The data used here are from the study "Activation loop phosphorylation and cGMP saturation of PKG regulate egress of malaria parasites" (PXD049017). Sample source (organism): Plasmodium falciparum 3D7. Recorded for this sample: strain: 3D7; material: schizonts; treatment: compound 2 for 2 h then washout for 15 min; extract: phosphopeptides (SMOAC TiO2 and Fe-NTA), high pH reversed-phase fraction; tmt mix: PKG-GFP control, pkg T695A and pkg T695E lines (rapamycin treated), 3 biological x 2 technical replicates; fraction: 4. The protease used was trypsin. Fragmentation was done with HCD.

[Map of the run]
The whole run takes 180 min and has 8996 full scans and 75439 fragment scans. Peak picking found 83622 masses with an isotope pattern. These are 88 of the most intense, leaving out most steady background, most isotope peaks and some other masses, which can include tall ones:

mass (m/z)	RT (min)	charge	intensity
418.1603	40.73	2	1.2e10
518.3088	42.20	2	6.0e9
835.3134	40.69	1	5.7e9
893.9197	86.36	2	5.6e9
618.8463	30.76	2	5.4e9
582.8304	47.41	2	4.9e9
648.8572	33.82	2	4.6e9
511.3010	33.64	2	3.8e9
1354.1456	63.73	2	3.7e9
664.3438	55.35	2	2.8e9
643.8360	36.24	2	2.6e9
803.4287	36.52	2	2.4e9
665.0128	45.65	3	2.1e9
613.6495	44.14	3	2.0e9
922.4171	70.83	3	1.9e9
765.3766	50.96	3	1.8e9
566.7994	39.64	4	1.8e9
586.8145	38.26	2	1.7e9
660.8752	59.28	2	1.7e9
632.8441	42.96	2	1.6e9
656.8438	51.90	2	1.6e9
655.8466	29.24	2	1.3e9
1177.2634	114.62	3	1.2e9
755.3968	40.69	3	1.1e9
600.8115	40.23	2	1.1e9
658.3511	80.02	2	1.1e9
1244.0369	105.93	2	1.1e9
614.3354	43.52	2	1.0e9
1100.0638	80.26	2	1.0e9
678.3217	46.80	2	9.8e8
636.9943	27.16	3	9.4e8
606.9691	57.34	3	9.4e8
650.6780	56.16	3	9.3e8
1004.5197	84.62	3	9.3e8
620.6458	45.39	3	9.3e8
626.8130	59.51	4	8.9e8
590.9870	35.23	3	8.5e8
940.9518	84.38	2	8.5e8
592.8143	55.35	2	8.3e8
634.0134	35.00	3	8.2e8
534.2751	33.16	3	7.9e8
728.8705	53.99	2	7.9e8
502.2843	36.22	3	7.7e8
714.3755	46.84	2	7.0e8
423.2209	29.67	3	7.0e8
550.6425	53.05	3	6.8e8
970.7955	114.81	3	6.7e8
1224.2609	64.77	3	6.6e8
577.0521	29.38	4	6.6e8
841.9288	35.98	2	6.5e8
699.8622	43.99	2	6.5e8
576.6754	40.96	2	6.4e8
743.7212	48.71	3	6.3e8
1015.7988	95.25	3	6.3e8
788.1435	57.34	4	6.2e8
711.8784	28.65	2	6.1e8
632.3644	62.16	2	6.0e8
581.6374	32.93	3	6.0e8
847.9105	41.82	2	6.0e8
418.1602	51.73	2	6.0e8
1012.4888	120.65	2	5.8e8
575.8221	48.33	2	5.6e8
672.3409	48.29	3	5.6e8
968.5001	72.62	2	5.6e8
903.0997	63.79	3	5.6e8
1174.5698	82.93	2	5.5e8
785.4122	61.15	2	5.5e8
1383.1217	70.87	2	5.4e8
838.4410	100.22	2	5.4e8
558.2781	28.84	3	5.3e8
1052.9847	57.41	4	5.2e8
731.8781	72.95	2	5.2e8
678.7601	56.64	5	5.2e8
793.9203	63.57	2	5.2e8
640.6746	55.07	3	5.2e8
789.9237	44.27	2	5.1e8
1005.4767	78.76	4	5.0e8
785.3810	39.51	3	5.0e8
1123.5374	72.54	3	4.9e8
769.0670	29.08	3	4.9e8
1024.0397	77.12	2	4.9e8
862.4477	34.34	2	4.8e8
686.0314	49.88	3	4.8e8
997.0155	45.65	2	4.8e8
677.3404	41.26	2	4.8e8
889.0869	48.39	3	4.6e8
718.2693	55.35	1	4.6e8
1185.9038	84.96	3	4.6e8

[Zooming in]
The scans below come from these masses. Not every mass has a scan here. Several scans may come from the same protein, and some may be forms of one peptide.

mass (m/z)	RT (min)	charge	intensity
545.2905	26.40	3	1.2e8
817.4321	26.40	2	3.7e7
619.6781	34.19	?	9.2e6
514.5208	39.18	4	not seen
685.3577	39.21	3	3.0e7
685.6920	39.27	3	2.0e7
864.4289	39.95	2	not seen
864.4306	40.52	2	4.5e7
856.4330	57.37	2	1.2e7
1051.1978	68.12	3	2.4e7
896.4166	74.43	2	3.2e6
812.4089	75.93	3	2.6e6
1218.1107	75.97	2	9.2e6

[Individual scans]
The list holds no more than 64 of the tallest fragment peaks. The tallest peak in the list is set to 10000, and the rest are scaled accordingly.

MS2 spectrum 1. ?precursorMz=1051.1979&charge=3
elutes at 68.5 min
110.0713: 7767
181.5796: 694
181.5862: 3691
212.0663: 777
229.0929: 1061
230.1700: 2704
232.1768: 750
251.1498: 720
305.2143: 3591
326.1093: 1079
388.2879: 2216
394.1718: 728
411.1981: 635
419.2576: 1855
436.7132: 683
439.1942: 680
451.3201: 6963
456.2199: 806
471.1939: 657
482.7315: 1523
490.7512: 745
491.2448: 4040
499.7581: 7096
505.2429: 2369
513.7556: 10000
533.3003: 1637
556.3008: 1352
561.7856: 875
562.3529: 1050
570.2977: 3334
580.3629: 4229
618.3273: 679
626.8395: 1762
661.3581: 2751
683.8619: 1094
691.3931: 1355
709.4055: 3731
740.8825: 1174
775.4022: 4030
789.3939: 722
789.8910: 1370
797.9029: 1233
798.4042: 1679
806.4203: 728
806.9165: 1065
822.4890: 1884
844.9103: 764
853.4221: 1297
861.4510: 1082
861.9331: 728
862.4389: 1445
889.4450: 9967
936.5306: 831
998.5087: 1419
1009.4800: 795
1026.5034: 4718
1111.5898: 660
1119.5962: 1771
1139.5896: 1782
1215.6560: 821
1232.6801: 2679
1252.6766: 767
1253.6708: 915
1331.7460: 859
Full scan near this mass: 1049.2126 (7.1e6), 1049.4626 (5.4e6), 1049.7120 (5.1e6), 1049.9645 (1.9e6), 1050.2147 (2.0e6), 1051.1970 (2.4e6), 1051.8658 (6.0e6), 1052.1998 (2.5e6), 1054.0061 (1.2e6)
Identified fragments: 451.3201 y1 +K(tmtpro); 580.3629 y2 +E; 709.4055 y3 +E; 822.4890 y4 +L; 936.5306 y5 +N; 419.2576 b1 +(tmtpro)-N; 533.3003 b2 +N; 661.3581 b3 +Q; 775.4022 b4 +N; 889.4450 b5 +N; 1026.5034 b6 +H; 513.7556 b6++; 1139.5896 b7 +I; 570.2977 b7++; 1252.6766 b8 +I; 626.8395 b8++; 683.8619 b9++ +N; 740.8825 b10++ +N; 797.9029 b11++ +N; 861.9331 b12++ +Q; 562.3529 y2-H2O; 691.3931 y3-H2O; 1119.5962 y7-H3PO4; 1232.6801 y8-H3PO4; 1331.7460 y9-H3PO4; 1009.4800 b6-NH3; 505.2429 b6-NH3++; 561.7856 b7-NH3++; 618.3273 b8-NH3++; 789.3939 b11-NH3++; 853.4221 b12-NH3++; 861.4510 a5; 998.5087 a6; 1111.5898 a7; 229.0929 internal NN; 251.1498 internal HI; 456.2199 internal INNN; 471.1939 internal NQNN; 110.0713 Imm-H; 305.2143 cleaved tag; 789.8910 b11-NH3++ isotope; 798.4042 b11++ isotope; 862.4389 b12++ isotope; 1253.6708 b8 isotope
First choice: (tmtpro)-NNQNNHIINNNQVLS(ph)NNLEEK(tmtpro), probability 99%

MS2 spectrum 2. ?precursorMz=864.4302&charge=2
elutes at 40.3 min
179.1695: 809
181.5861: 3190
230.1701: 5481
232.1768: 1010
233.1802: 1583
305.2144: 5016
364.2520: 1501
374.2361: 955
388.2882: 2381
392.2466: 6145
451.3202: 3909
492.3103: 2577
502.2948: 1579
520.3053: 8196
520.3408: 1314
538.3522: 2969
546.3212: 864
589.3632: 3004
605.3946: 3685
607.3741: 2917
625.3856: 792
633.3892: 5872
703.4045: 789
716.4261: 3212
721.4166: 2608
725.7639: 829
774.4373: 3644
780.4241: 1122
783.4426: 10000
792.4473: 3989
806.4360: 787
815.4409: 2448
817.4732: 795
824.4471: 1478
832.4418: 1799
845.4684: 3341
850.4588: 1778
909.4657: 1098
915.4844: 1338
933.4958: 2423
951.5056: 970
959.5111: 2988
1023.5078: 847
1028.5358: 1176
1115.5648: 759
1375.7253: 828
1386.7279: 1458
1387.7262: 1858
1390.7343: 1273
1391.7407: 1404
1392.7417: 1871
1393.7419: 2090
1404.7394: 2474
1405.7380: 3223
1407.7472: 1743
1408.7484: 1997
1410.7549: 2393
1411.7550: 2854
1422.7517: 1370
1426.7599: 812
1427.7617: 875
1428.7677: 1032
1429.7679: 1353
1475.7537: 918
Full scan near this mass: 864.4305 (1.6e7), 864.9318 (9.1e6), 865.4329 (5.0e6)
Identified fragments: 451.3202 y1 +K(tmtpro); 538.3522 y2 +S; 392.2466 b1 +(tmtpro)-S; 520.3053 b2 +Q; 633.3892 b3 +L; 780.4241 b4 +M(ox); 909.4657 b5 +E; 1023.5078 b6 +N; 520.3408 y2-H2O; 607.3741 y3-H3PO4; 721.4166 y4-H3PO4; 850.4588 y5-H3PO4; 502.2948 b2-H2O; 716.4261 b4-CH4SO; 845.4684 b5-CH4SO; 959.5111 b6-CH4SO; 364.2520 a1; 492.3103 a2; 605.3946 a3; 815.4409 parent-H3PO4++; 305.2144 cleaved tag
First choice: (tmtpro)-SQLM(ox)ENS(ph)SK(tmtpro), probability 80% or (tmtpro)-SQLM(ox)ENSS(ph)K(tmtpro), probability 15%

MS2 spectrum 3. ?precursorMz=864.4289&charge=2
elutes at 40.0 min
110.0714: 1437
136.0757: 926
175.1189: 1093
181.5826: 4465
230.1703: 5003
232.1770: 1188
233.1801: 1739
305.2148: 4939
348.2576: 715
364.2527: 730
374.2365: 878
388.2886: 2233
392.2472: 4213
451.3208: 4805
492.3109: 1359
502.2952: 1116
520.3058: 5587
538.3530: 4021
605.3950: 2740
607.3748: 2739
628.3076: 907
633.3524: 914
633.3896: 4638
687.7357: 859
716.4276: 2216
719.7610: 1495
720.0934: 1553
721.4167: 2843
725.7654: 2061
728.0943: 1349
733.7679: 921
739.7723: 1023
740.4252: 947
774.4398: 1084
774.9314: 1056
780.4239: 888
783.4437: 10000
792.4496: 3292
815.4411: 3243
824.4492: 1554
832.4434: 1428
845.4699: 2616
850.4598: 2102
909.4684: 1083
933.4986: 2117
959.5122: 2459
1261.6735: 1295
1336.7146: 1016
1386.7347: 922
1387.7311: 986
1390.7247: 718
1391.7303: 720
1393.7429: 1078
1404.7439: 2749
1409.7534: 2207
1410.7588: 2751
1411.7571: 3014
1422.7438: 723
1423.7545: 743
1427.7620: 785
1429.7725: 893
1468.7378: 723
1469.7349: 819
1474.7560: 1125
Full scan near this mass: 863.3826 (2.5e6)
Identified fragments: 451.3208 y1 +K(tmtpro); 538.3530 y2 +S; 392.2472 b1 +(tmtpro)-S; 520.3058 b2 +Q; 633.3896 b3 +L; 780.4239 b4 +M(ox); 909.4684 b5 +E; 607.3748 y3-H3PO4; 721.4167 y4-H3PO4; 850.4598 y5-H3PO4; 502.2952 b2-H2O; 716.4276 b4-CH4SO; 845.4699 b5-CH4SO; 959.5122 b6-CH4SO; 364.2527 a1; 492.3109 a2; 605.3950 a3; 815.4411 parent-H3PO4++; 305.2148 cleaved tag
First choice: (tmtpro)-SQLM(ox)ENS(ph)SK(tmtpro), probability 98%

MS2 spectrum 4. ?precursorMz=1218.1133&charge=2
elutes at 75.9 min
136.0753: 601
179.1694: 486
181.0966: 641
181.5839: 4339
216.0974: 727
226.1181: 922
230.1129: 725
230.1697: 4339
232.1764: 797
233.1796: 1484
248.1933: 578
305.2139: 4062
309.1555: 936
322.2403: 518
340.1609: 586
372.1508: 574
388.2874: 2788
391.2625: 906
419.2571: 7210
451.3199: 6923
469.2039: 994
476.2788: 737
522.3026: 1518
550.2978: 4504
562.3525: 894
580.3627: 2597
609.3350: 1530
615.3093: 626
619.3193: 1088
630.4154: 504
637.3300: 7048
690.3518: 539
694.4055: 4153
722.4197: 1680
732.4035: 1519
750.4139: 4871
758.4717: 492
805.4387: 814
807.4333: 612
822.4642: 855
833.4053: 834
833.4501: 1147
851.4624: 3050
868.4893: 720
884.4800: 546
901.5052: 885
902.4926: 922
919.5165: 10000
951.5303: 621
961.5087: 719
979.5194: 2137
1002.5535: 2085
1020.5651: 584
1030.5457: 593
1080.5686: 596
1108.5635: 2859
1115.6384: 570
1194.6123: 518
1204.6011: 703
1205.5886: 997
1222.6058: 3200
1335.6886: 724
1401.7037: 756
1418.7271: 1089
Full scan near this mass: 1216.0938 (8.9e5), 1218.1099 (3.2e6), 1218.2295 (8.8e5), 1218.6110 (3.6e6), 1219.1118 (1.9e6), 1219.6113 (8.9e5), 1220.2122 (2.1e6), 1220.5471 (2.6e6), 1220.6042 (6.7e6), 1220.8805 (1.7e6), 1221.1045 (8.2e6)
Identified fragments: 451.3199 y1 +K(tmtpro); 580.3627 y2 +E; 694.4055 y3 +N; 822.4642 y4 +Q; 919.5165 y5 +P; 419.2571 b1 +(tmtpro)-N; 550.2978 b2 +M; 637.3300 b3 +S; 750.4139 b4 +L; 851.4624 b5 +T; 979.5194 b6 +Q; 1108.5635 b7 +E; 1222.6058 b8 +N; 1335.6886 b9 +I; 562.3525 y2-H2O; 805.4387 y4-NH3; 901.5052 y5-H2O; 902.4926 y5-NH3; 1002.5535 y6-H3PO4; 1115.6384 y7-H3PO4; 619.3193 b3-H2O; 732.4035 b4-H2O; 833.4501 b5-H2O; 961.5087 b6-H2O; 1204.6011 b8-H2O; 1205.5886 b8-NH3; 1418.7271 b10-H3PO4; 391.2625 a1; 522.3026 a2; 609.3350 a3; 722.4197 a4; 951.5303 a6; 1080.5686 a7; 1194.6123 a8; 226.1181 internal PQ; 230.1129 internal TQ; 340.1609 internal PQN; 372.1508 internal QEN; 469.2039 internal PQNE; 305.2139 cleaved tag
First choice: (tmtpro)-NMSLTQENIT(ph)PQNEK(tmtpro), probability 99%

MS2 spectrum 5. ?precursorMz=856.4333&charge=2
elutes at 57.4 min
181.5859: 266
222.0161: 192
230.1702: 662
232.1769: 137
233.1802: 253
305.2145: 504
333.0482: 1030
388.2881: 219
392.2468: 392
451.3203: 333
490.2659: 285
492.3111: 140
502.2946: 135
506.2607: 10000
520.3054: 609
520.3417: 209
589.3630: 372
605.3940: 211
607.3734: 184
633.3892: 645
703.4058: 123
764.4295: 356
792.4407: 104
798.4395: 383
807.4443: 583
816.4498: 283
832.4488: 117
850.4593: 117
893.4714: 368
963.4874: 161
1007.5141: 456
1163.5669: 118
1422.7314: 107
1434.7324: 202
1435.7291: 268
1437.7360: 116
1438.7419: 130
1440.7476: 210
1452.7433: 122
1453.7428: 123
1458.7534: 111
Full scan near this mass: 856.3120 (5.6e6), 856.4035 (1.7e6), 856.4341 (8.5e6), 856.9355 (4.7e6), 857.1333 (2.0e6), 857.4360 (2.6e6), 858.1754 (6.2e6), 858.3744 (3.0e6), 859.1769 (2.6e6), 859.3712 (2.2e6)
Compared with scan 3, the neutral mass is about 15.99 Da lighter. The peaks in common include that scan's b1, b2, b3 and y1. Moved by the same mass: that scan's b4 to 764.4295, b5 to 893.4714.
Identified fragments: 451.3203 y1 +K(tmtpro); 392.2468 b1 +(tmtpro)-S; 520.3054 b2 +Q; 633.3892 b3 +L; 764.4295 b4 +M; 893.4714 b5 +E; 1007.5141 b6 +N; 520.3417 y2-H3PO4; 607.3734 y3-H3PO4; 850.4593 y5-H3PO4; 502.2946 b2-H2O; 1163.5669 b8-H3PO4; 492.3111 a2; 605.3940 a3; 807.4443 parent-H3PO4++; 305.2145 cleaved tag
First choice: (tmtpro)-SQLMENSS(ph)K(tmtpro), probability 75% or (tmtpro)-SQLMENS(ph)SK(tmtpro), probability 25%

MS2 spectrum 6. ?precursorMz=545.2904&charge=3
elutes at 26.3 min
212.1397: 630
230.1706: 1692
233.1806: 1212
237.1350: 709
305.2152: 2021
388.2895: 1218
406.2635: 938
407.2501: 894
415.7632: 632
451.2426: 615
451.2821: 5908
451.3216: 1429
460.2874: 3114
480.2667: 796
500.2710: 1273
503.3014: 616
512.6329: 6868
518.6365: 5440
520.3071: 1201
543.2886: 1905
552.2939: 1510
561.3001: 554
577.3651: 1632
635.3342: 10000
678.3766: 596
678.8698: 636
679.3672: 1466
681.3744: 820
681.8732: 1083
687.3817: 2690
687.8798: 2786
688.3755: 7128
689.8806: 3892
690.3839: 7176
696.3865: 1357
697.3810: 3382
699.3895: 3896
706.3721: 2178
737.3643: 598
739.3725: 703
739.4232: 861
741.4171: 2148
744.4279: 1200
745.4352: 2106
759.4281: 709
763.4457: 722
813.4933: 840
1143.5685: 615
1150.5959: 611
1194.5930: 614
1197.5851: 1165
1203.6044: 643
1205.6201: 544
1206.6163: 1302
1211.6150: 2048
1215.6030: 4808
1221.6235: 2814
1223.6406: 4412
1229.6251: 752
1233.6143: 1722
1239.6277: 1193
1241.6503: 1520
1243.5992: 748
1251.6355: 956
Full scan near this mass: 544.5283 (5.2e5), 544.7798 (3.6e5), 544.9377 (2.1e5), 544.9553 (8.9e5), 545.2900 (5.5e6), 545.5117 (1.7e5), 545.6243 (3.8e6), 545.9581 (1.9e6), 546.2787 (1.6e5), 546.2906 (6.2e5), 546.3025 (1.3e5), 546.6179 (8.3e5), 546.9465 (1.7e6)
Identified fragments: 451.3216 y1 +K(tmtpro); 500.2710 y6++; 406.2635 b1 +(tmtpro)-T; 520.3071 b2 +N; 635.3342 b3 +D; 706.3721 b4 +A; 480.2667 b6++ +PR; 577.3651 y3-H3PO4; 415.7632 y5-H3PO4++; 451.2821 y6-H3PO4++; 543.2886 b8-H3PO4++; 678.3766 a4; 512.6329 parent-H3PO4+++; 305.2152 cleaved tag
First choice: (tmtpro)-TNDAPRGS(ph)K(tmtpro), probability 99%

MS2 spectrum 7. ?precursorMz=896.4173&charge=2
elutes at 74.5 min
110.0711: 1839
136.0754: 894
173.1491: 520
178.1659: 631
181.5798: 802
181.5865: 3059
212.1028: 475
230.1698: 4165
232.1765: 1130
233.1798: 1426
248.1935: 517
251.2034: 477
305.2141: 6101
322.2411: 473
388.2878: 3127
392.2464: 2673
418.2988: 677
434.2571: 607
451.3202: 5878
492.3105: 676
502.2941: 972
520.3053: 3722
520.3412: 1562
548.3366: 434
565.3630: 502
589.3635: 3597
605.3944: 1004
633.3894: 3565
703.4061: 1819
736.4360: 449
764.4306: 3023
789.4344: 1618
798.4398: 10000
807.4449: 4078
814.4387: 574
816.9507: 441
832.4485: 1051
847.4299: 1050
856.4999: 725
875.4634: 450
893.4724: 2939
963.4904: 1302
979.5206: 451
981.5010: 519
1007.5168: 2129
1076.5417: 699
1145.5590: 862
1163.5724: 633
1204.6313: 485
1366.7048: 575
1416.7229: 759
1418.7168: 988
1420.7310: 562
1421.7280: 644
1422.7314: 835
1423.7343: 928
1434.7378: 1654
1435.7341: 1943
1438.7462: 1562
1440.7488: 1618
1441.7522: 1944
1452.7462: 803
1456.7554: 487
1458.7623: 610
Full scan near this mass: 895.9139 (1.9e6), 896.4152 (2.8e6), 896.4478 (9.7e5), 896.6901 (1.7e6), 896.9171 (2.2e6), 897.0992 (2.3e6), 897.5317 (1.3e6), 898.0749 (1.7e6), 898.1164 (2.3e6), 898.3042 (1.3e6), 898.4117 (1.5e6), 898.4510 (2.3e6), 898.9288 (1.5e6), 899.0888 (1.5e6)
Against scan 3, this peptide measures about 63.98 Da heavier. Recurring here: that scan's b1, b2, b3 and y1.
Identified fragments: 451.3202 y1 +K(tmtpro); 392.2464 b1 +(tmtpro)-S; 520.3053 b2 +Q; 633.3894 b3 +L; 764.4306 b4 +M; 893.4724 b5 +E; 1007.5168 b6 +N; 520.3412 y2-H3PO4; 502.2941 b2-H2O; 875.4634 b5-H2O; 1076.5417 b7-H3PO4; 492.3105 a2; 605.3944 a3; 736.4360 a4; 979.5206 a6; 847.4299 parent-H3PO4++; 305.2141 cleaved tag
First choice: (tmtpro)-SQLMENS(ph)S(ph)K(tmtpro), probability 99%

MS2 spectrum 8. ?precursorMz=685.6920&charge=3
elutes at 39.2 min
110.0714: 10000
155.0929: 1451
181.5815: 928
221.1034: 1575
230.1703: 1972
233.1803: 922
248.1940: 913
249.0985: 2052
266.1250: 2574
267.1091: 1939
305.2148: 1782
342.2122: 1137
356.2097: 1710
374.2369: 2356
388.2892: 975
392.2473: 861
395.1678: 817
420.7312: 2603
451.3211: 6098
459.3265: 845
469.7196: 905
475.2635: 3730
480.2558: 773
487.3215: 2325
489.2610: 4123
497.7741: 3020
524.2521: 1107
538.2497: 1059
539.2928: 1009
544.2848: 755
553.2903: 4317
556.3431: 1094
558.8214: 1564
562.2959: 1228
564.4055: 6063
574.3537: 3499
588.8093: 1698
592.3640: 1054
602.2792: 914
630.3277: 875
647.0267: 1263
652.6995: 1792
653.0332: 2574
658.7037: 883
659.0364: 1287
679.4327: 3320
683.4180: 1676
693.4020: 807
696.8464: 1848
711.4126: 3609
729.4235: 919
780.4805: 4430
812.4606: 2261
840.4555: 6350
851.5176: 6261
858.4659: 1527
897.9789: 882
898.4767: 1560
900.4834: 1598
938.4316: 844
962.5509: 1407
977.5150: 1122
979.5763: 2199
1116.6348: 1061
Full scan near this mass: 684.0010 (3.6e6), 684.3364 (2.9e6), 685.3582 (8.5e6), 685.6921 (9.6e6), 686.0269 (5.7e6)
Identified fragments: 451.3211 y1 +K(tmtpro); 564.4055 y2 +L; 679.4327 y3 +D; 780.4805 y4 +T; 851.5176 y5 +A; 979.5763 y6 +Q; 1116.6348 y7 +H; 558.8214 y7++; 938.4316 b5; 469.7196 b5++; 538.2497 b6++ +H; 602.2792 b7++ +Q; 962.5509 y6-NH3; 487.3215 b2-H3PO4; 574.3537 b3-H3PO4; 711.4126 b4-H3PO4; 356.2097 b4-H3PO4++; 840.4555 b5-H3PO4; 420.7312 b5-H3PO4++; 977.5150 b6-H3PO4; 489.2610 b6-H3PO4++; 553.2903 b7-H3PO4++; 588.8093 b8-H3PO4++; 696.8464 b10-H3PO4++; 652.6995 parent-H3PO4+++; 249.0985 internal HE-H2O; 266.1250 internal HQ; 267.1091 internal HE; 395.1678 internal EHQ; 110.0714 Imm-H; 305.2148 cleaved tag; 653.0332 parent-H3PO4+++ isotope
First choice: (tmtpro)-S(ph)ISHEHQATDLK(tmtpro) picked at isotope +1, probability 60% or (tmtpro)-SIS(ph)HEHQATDLK(tmtpro) picked at isotope +1, probability 40%

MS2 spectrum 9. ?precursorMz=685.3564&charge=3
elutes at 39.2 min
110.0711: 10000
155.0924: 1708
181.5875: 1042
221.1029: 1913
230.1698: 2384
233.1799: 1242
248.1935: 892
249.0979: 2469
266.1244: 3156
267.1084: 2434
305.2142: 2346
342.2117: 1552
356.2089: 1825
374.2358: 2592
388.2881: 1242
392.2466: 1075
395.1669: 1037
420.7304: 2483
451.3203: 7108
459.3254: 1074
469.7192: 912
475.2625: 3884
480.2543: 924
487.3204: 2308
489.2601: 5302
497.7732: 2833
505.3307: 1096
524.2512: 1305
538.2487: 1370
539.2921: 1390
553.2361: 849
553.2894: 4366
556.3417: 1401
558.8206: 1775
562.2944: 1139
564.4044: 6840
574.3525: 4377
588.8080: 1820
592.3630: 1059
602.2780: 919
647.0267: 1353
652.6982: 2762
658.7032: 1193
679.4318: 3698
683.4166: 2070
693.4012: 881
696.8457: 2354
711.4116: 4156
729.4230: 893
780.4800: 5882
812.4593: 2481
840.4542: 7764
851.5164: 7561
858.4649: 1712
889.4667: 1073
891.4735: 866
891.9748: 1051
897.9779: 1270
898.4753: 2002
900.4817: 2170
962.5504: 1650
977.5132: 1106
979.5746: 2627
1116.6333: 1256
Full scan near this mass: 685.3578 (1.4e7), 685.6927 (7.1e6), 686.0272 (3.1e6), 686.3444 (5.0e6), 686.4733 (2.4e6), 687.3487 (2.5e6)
Identified fragments: 451.3203 y1 +K(tmtpro); 564.4044 y2 +L; 679.4318 y3 +D; 780.4800 y4 +T; 851.5164 y5 +A; 979.5746 y6 +Q; 1116.6333 y7 +H; 558.8206 y7++; 392.2466 b1 +(tmtpro)-S; 505.3307 b2 +I; 469.7192 b5++ +S(ph)HE; 538.2487 b6++ +H; 602.2780 b7++ +Q; 962.5504 y6-NH3; 487.3204 b2-H2O; 574.3525 b3-H3PO4; 711.4116 b4-H3PO4; 356.2089 b4-H3PO4++; 840.4542 b5-H3PO4; 420.7304 b5-H3PO4++; 977.5132 b6-H3PO4; 489.2601 b6-H3PO4++; 553.2894 b7-H3PO4++; 588.8080 b8-H3PO4++; 696.8457 b10-H3PO4++; 652.6982 parent-H3PO4+++; 249.0979 internal HE-H2O; 266.1244 internal HQ; 267.1084 internal HE; 395.1669 internal EHQ; 110.0711 Imm-H; 305.2142 cleaved tag
First choice: (tmtpro)-SIS(ph)HEHQATDLK(tmtpro), probability 95%

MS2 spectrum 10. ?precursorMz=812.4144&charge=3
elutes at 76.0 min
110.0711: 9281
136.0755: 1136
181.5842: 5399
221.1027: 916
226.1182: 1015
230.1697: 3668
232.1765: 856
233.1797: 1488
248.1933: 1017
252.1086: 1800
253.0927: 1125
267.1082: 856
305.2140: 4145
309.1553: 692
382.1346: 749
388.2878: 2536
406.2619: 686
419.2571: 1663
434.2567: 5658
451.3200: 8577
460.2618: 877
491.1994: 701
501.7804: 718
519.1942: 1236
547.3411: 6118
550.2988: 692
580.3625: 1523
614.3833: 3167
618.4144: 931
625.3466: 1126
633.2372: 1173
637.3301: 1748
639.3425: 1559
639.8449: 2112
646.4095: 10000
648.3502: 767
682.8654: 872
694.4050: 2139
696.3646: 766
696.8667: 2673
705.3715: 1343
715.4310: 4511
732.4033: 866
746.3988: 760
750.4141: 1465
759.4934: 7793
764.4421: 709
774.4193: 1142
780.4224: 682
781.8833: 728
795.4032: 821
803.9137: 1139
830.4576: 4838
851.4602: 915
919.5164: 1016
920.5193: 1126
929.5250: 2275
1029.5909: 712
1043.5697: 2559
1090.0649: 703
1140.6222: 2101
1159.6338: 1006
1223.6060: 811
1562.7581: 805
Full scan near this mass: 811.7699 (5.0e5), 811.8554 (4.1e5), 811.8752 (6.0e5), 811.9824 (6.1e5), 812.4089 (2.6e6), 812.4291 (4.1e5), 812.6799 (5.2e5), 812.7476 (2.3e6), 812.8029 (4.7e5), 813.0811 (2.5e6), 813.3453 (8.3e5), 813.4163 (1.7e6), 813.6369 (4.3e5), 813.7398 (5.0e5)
The same neutral mass as scan 4, at another charge and at about the same time. Shared peaks include scan 4's b2, b3, b4, b5, y1, y2, y3 and y5.
Identified fragments: 451.3200 y1 +K(tmtpro); 580.3625 y2 +E; 694.4050 y3 +N; 919.5164 y5 +PQ; 460.2618 y5++; 419.2571 b1 +(tmtpro)-N; 550.2988 b2 +M; 637.3301 b3 +S; 750.4141 b4 +L; 851.4602 b5 +T; 501.7804 y6-H3PO4++; 732.4033 b4-H2O; 305.2140 cleaved tag; 920.5193 y5 isotope
First choice: (tmtpro)-NMSLTQENIT(ph)PQNEK(tmtpro), probability 90%

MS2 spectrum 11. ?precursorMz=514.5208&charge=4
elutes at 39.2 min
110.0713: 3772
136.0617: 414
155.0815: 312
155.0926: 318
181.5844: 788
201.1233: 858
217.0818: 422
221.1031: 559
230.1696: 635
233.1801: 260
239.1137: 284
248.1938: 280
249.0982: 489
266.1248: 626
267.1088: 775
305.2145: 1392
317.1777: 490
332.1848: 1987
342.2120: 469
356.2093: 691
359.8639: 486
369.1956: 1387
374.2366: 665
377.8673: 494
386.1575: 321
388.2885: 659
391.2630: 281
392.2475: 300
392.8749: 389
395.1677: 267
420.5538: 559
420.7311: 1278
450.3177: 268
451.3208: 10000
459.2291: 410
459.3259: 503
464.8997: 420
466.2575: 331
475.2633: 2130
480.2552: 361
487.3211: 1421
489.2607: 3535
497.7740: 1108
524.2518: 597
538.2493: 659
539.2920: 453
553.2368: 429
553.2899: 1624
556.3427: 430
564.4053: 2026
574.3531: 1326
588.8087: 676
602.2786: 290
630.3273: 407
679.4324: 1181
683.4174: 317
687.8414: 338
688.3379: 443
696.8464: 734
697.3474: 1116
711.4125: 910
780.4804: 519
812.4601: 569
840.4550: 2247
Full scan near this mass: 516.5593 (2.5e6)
Identified fragments: 451.3208 y1 +K(tmtpro); 564.4053 y2 +L; 679.4324 y3 +D; 780.4804 y4 +T; 392.2475 b1 +(tmtpro)-S; 538.2493 b6++; 602.2786 b7++ +Q; 487.3211 b2-H2O; 574.3531 b3-H3PO4; 711.4125 b4-H3PO4; 356.2093 b4-H3PO4++; 840.4550 b5-H3PO4; 420.7311 b5-H3PO4++; 489.2607 b6-H3PO4++; 553.2899 b7-H3PO4++; 588.8087 b8-H3PO4++; 696.8464 b10-H3PO4++; 217.0818 internal TD; 239.1137 internal HE-CO; 249.0982 internal HE-H2O; 266.1248 internal HQ; 267.1088 internal HE; 395.1677 internal EHQ; 110.0713 Imm-H; 305.2145 cleaved tag; 697.3474 b10-H3PO4++ isotope
First choice: (tmtpro)-SIS(ph)HEHQATDLK(tmtpro) picked at isotope +1, probability 55% or (tmtpro)-S(ph)ISHEHQATDLK(tmtpro) picked at isotope +1, probability 45%

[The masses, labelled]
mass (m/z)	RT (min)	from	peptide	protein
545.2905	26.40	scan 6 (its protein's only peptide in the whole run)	(tmtpro)-TNDAPRGS(ph)K(tmtpro)	Uncharacterized protein (A0A5K1K8Z2) (rests on one peptide)
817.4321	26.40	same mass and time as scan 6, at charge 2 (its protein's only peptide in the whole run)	(tmtpro)-TNDAPRGS(ph)K(tmtpro)	Uncharacterized protein (A0A5K1K8Z2) (rests on one peptide)
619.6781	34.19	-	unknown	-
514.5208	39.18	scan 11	(tmtpro)-SIS(ph)HEHQATDLK(tmtpro) picked at isotope +1 (site uncertain)	GYF domain-containing protein (C6KSP3)
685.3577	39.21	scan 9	(tmtpro)-SIS(ph)HEHQATDLK(tmtpro)	GYF domain-containing protein (C6KSP3)
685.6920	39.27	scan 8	(tmtpro)-S(ph)ISHEHQATDLK(tmtpro) picked at isotope +1 (site uncertain)	GYF domain-containing protein (C6KSP3)
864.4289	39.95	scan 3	(tmtpro)-SQLM(ox)ENS(ph)SK(tmtpro)	GYF domain-containing protein (C6KSP3)
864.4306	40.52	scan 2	(tmtpro)-SQLM(ox)ENS(ph)SK(tmtpro) (site uncertain)	GYF domain-containing protein (C6KSP3)
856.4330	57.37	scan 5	(tmtpro)-SQLMENSS(ph)K(tmtpro) (site uncertain)	GYF domain-containing protein (C6KSP3)
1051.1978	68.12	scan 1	(tmtpro)-NNQNNHIINNNQVLS(ph)NNLEEK(tmtpro)	GYF domain-containing protein (C6KSP3)
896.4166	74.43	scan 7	(tmtpro)-SQLMENS(ph)S(ph)K(tmtpro)	GYF domain-containing protein (C6KSP3)
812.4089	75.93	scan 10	(tmtpro)-NMSLTQENIT(ph)PQNEK(tmtpro)	GYF domain-containing protein (C6KSP3)
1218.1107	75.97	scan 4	(tmtpro)-NMSLTQENIT(ph)PQNEK(tmtpro)	GYF domain-containing protein (C6KSP3)

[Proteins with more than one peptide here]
- Scans 1, 2, 3, 4, 5, 7, 8, 9, 10 and 11: 4 peptides of GYF domain-containing protein (PF3D7_0604500, C6KSP3). These scans cover residues 2265-2279, 2459-2467, 2558-2578 and 2798-2809 of its 2874 residues.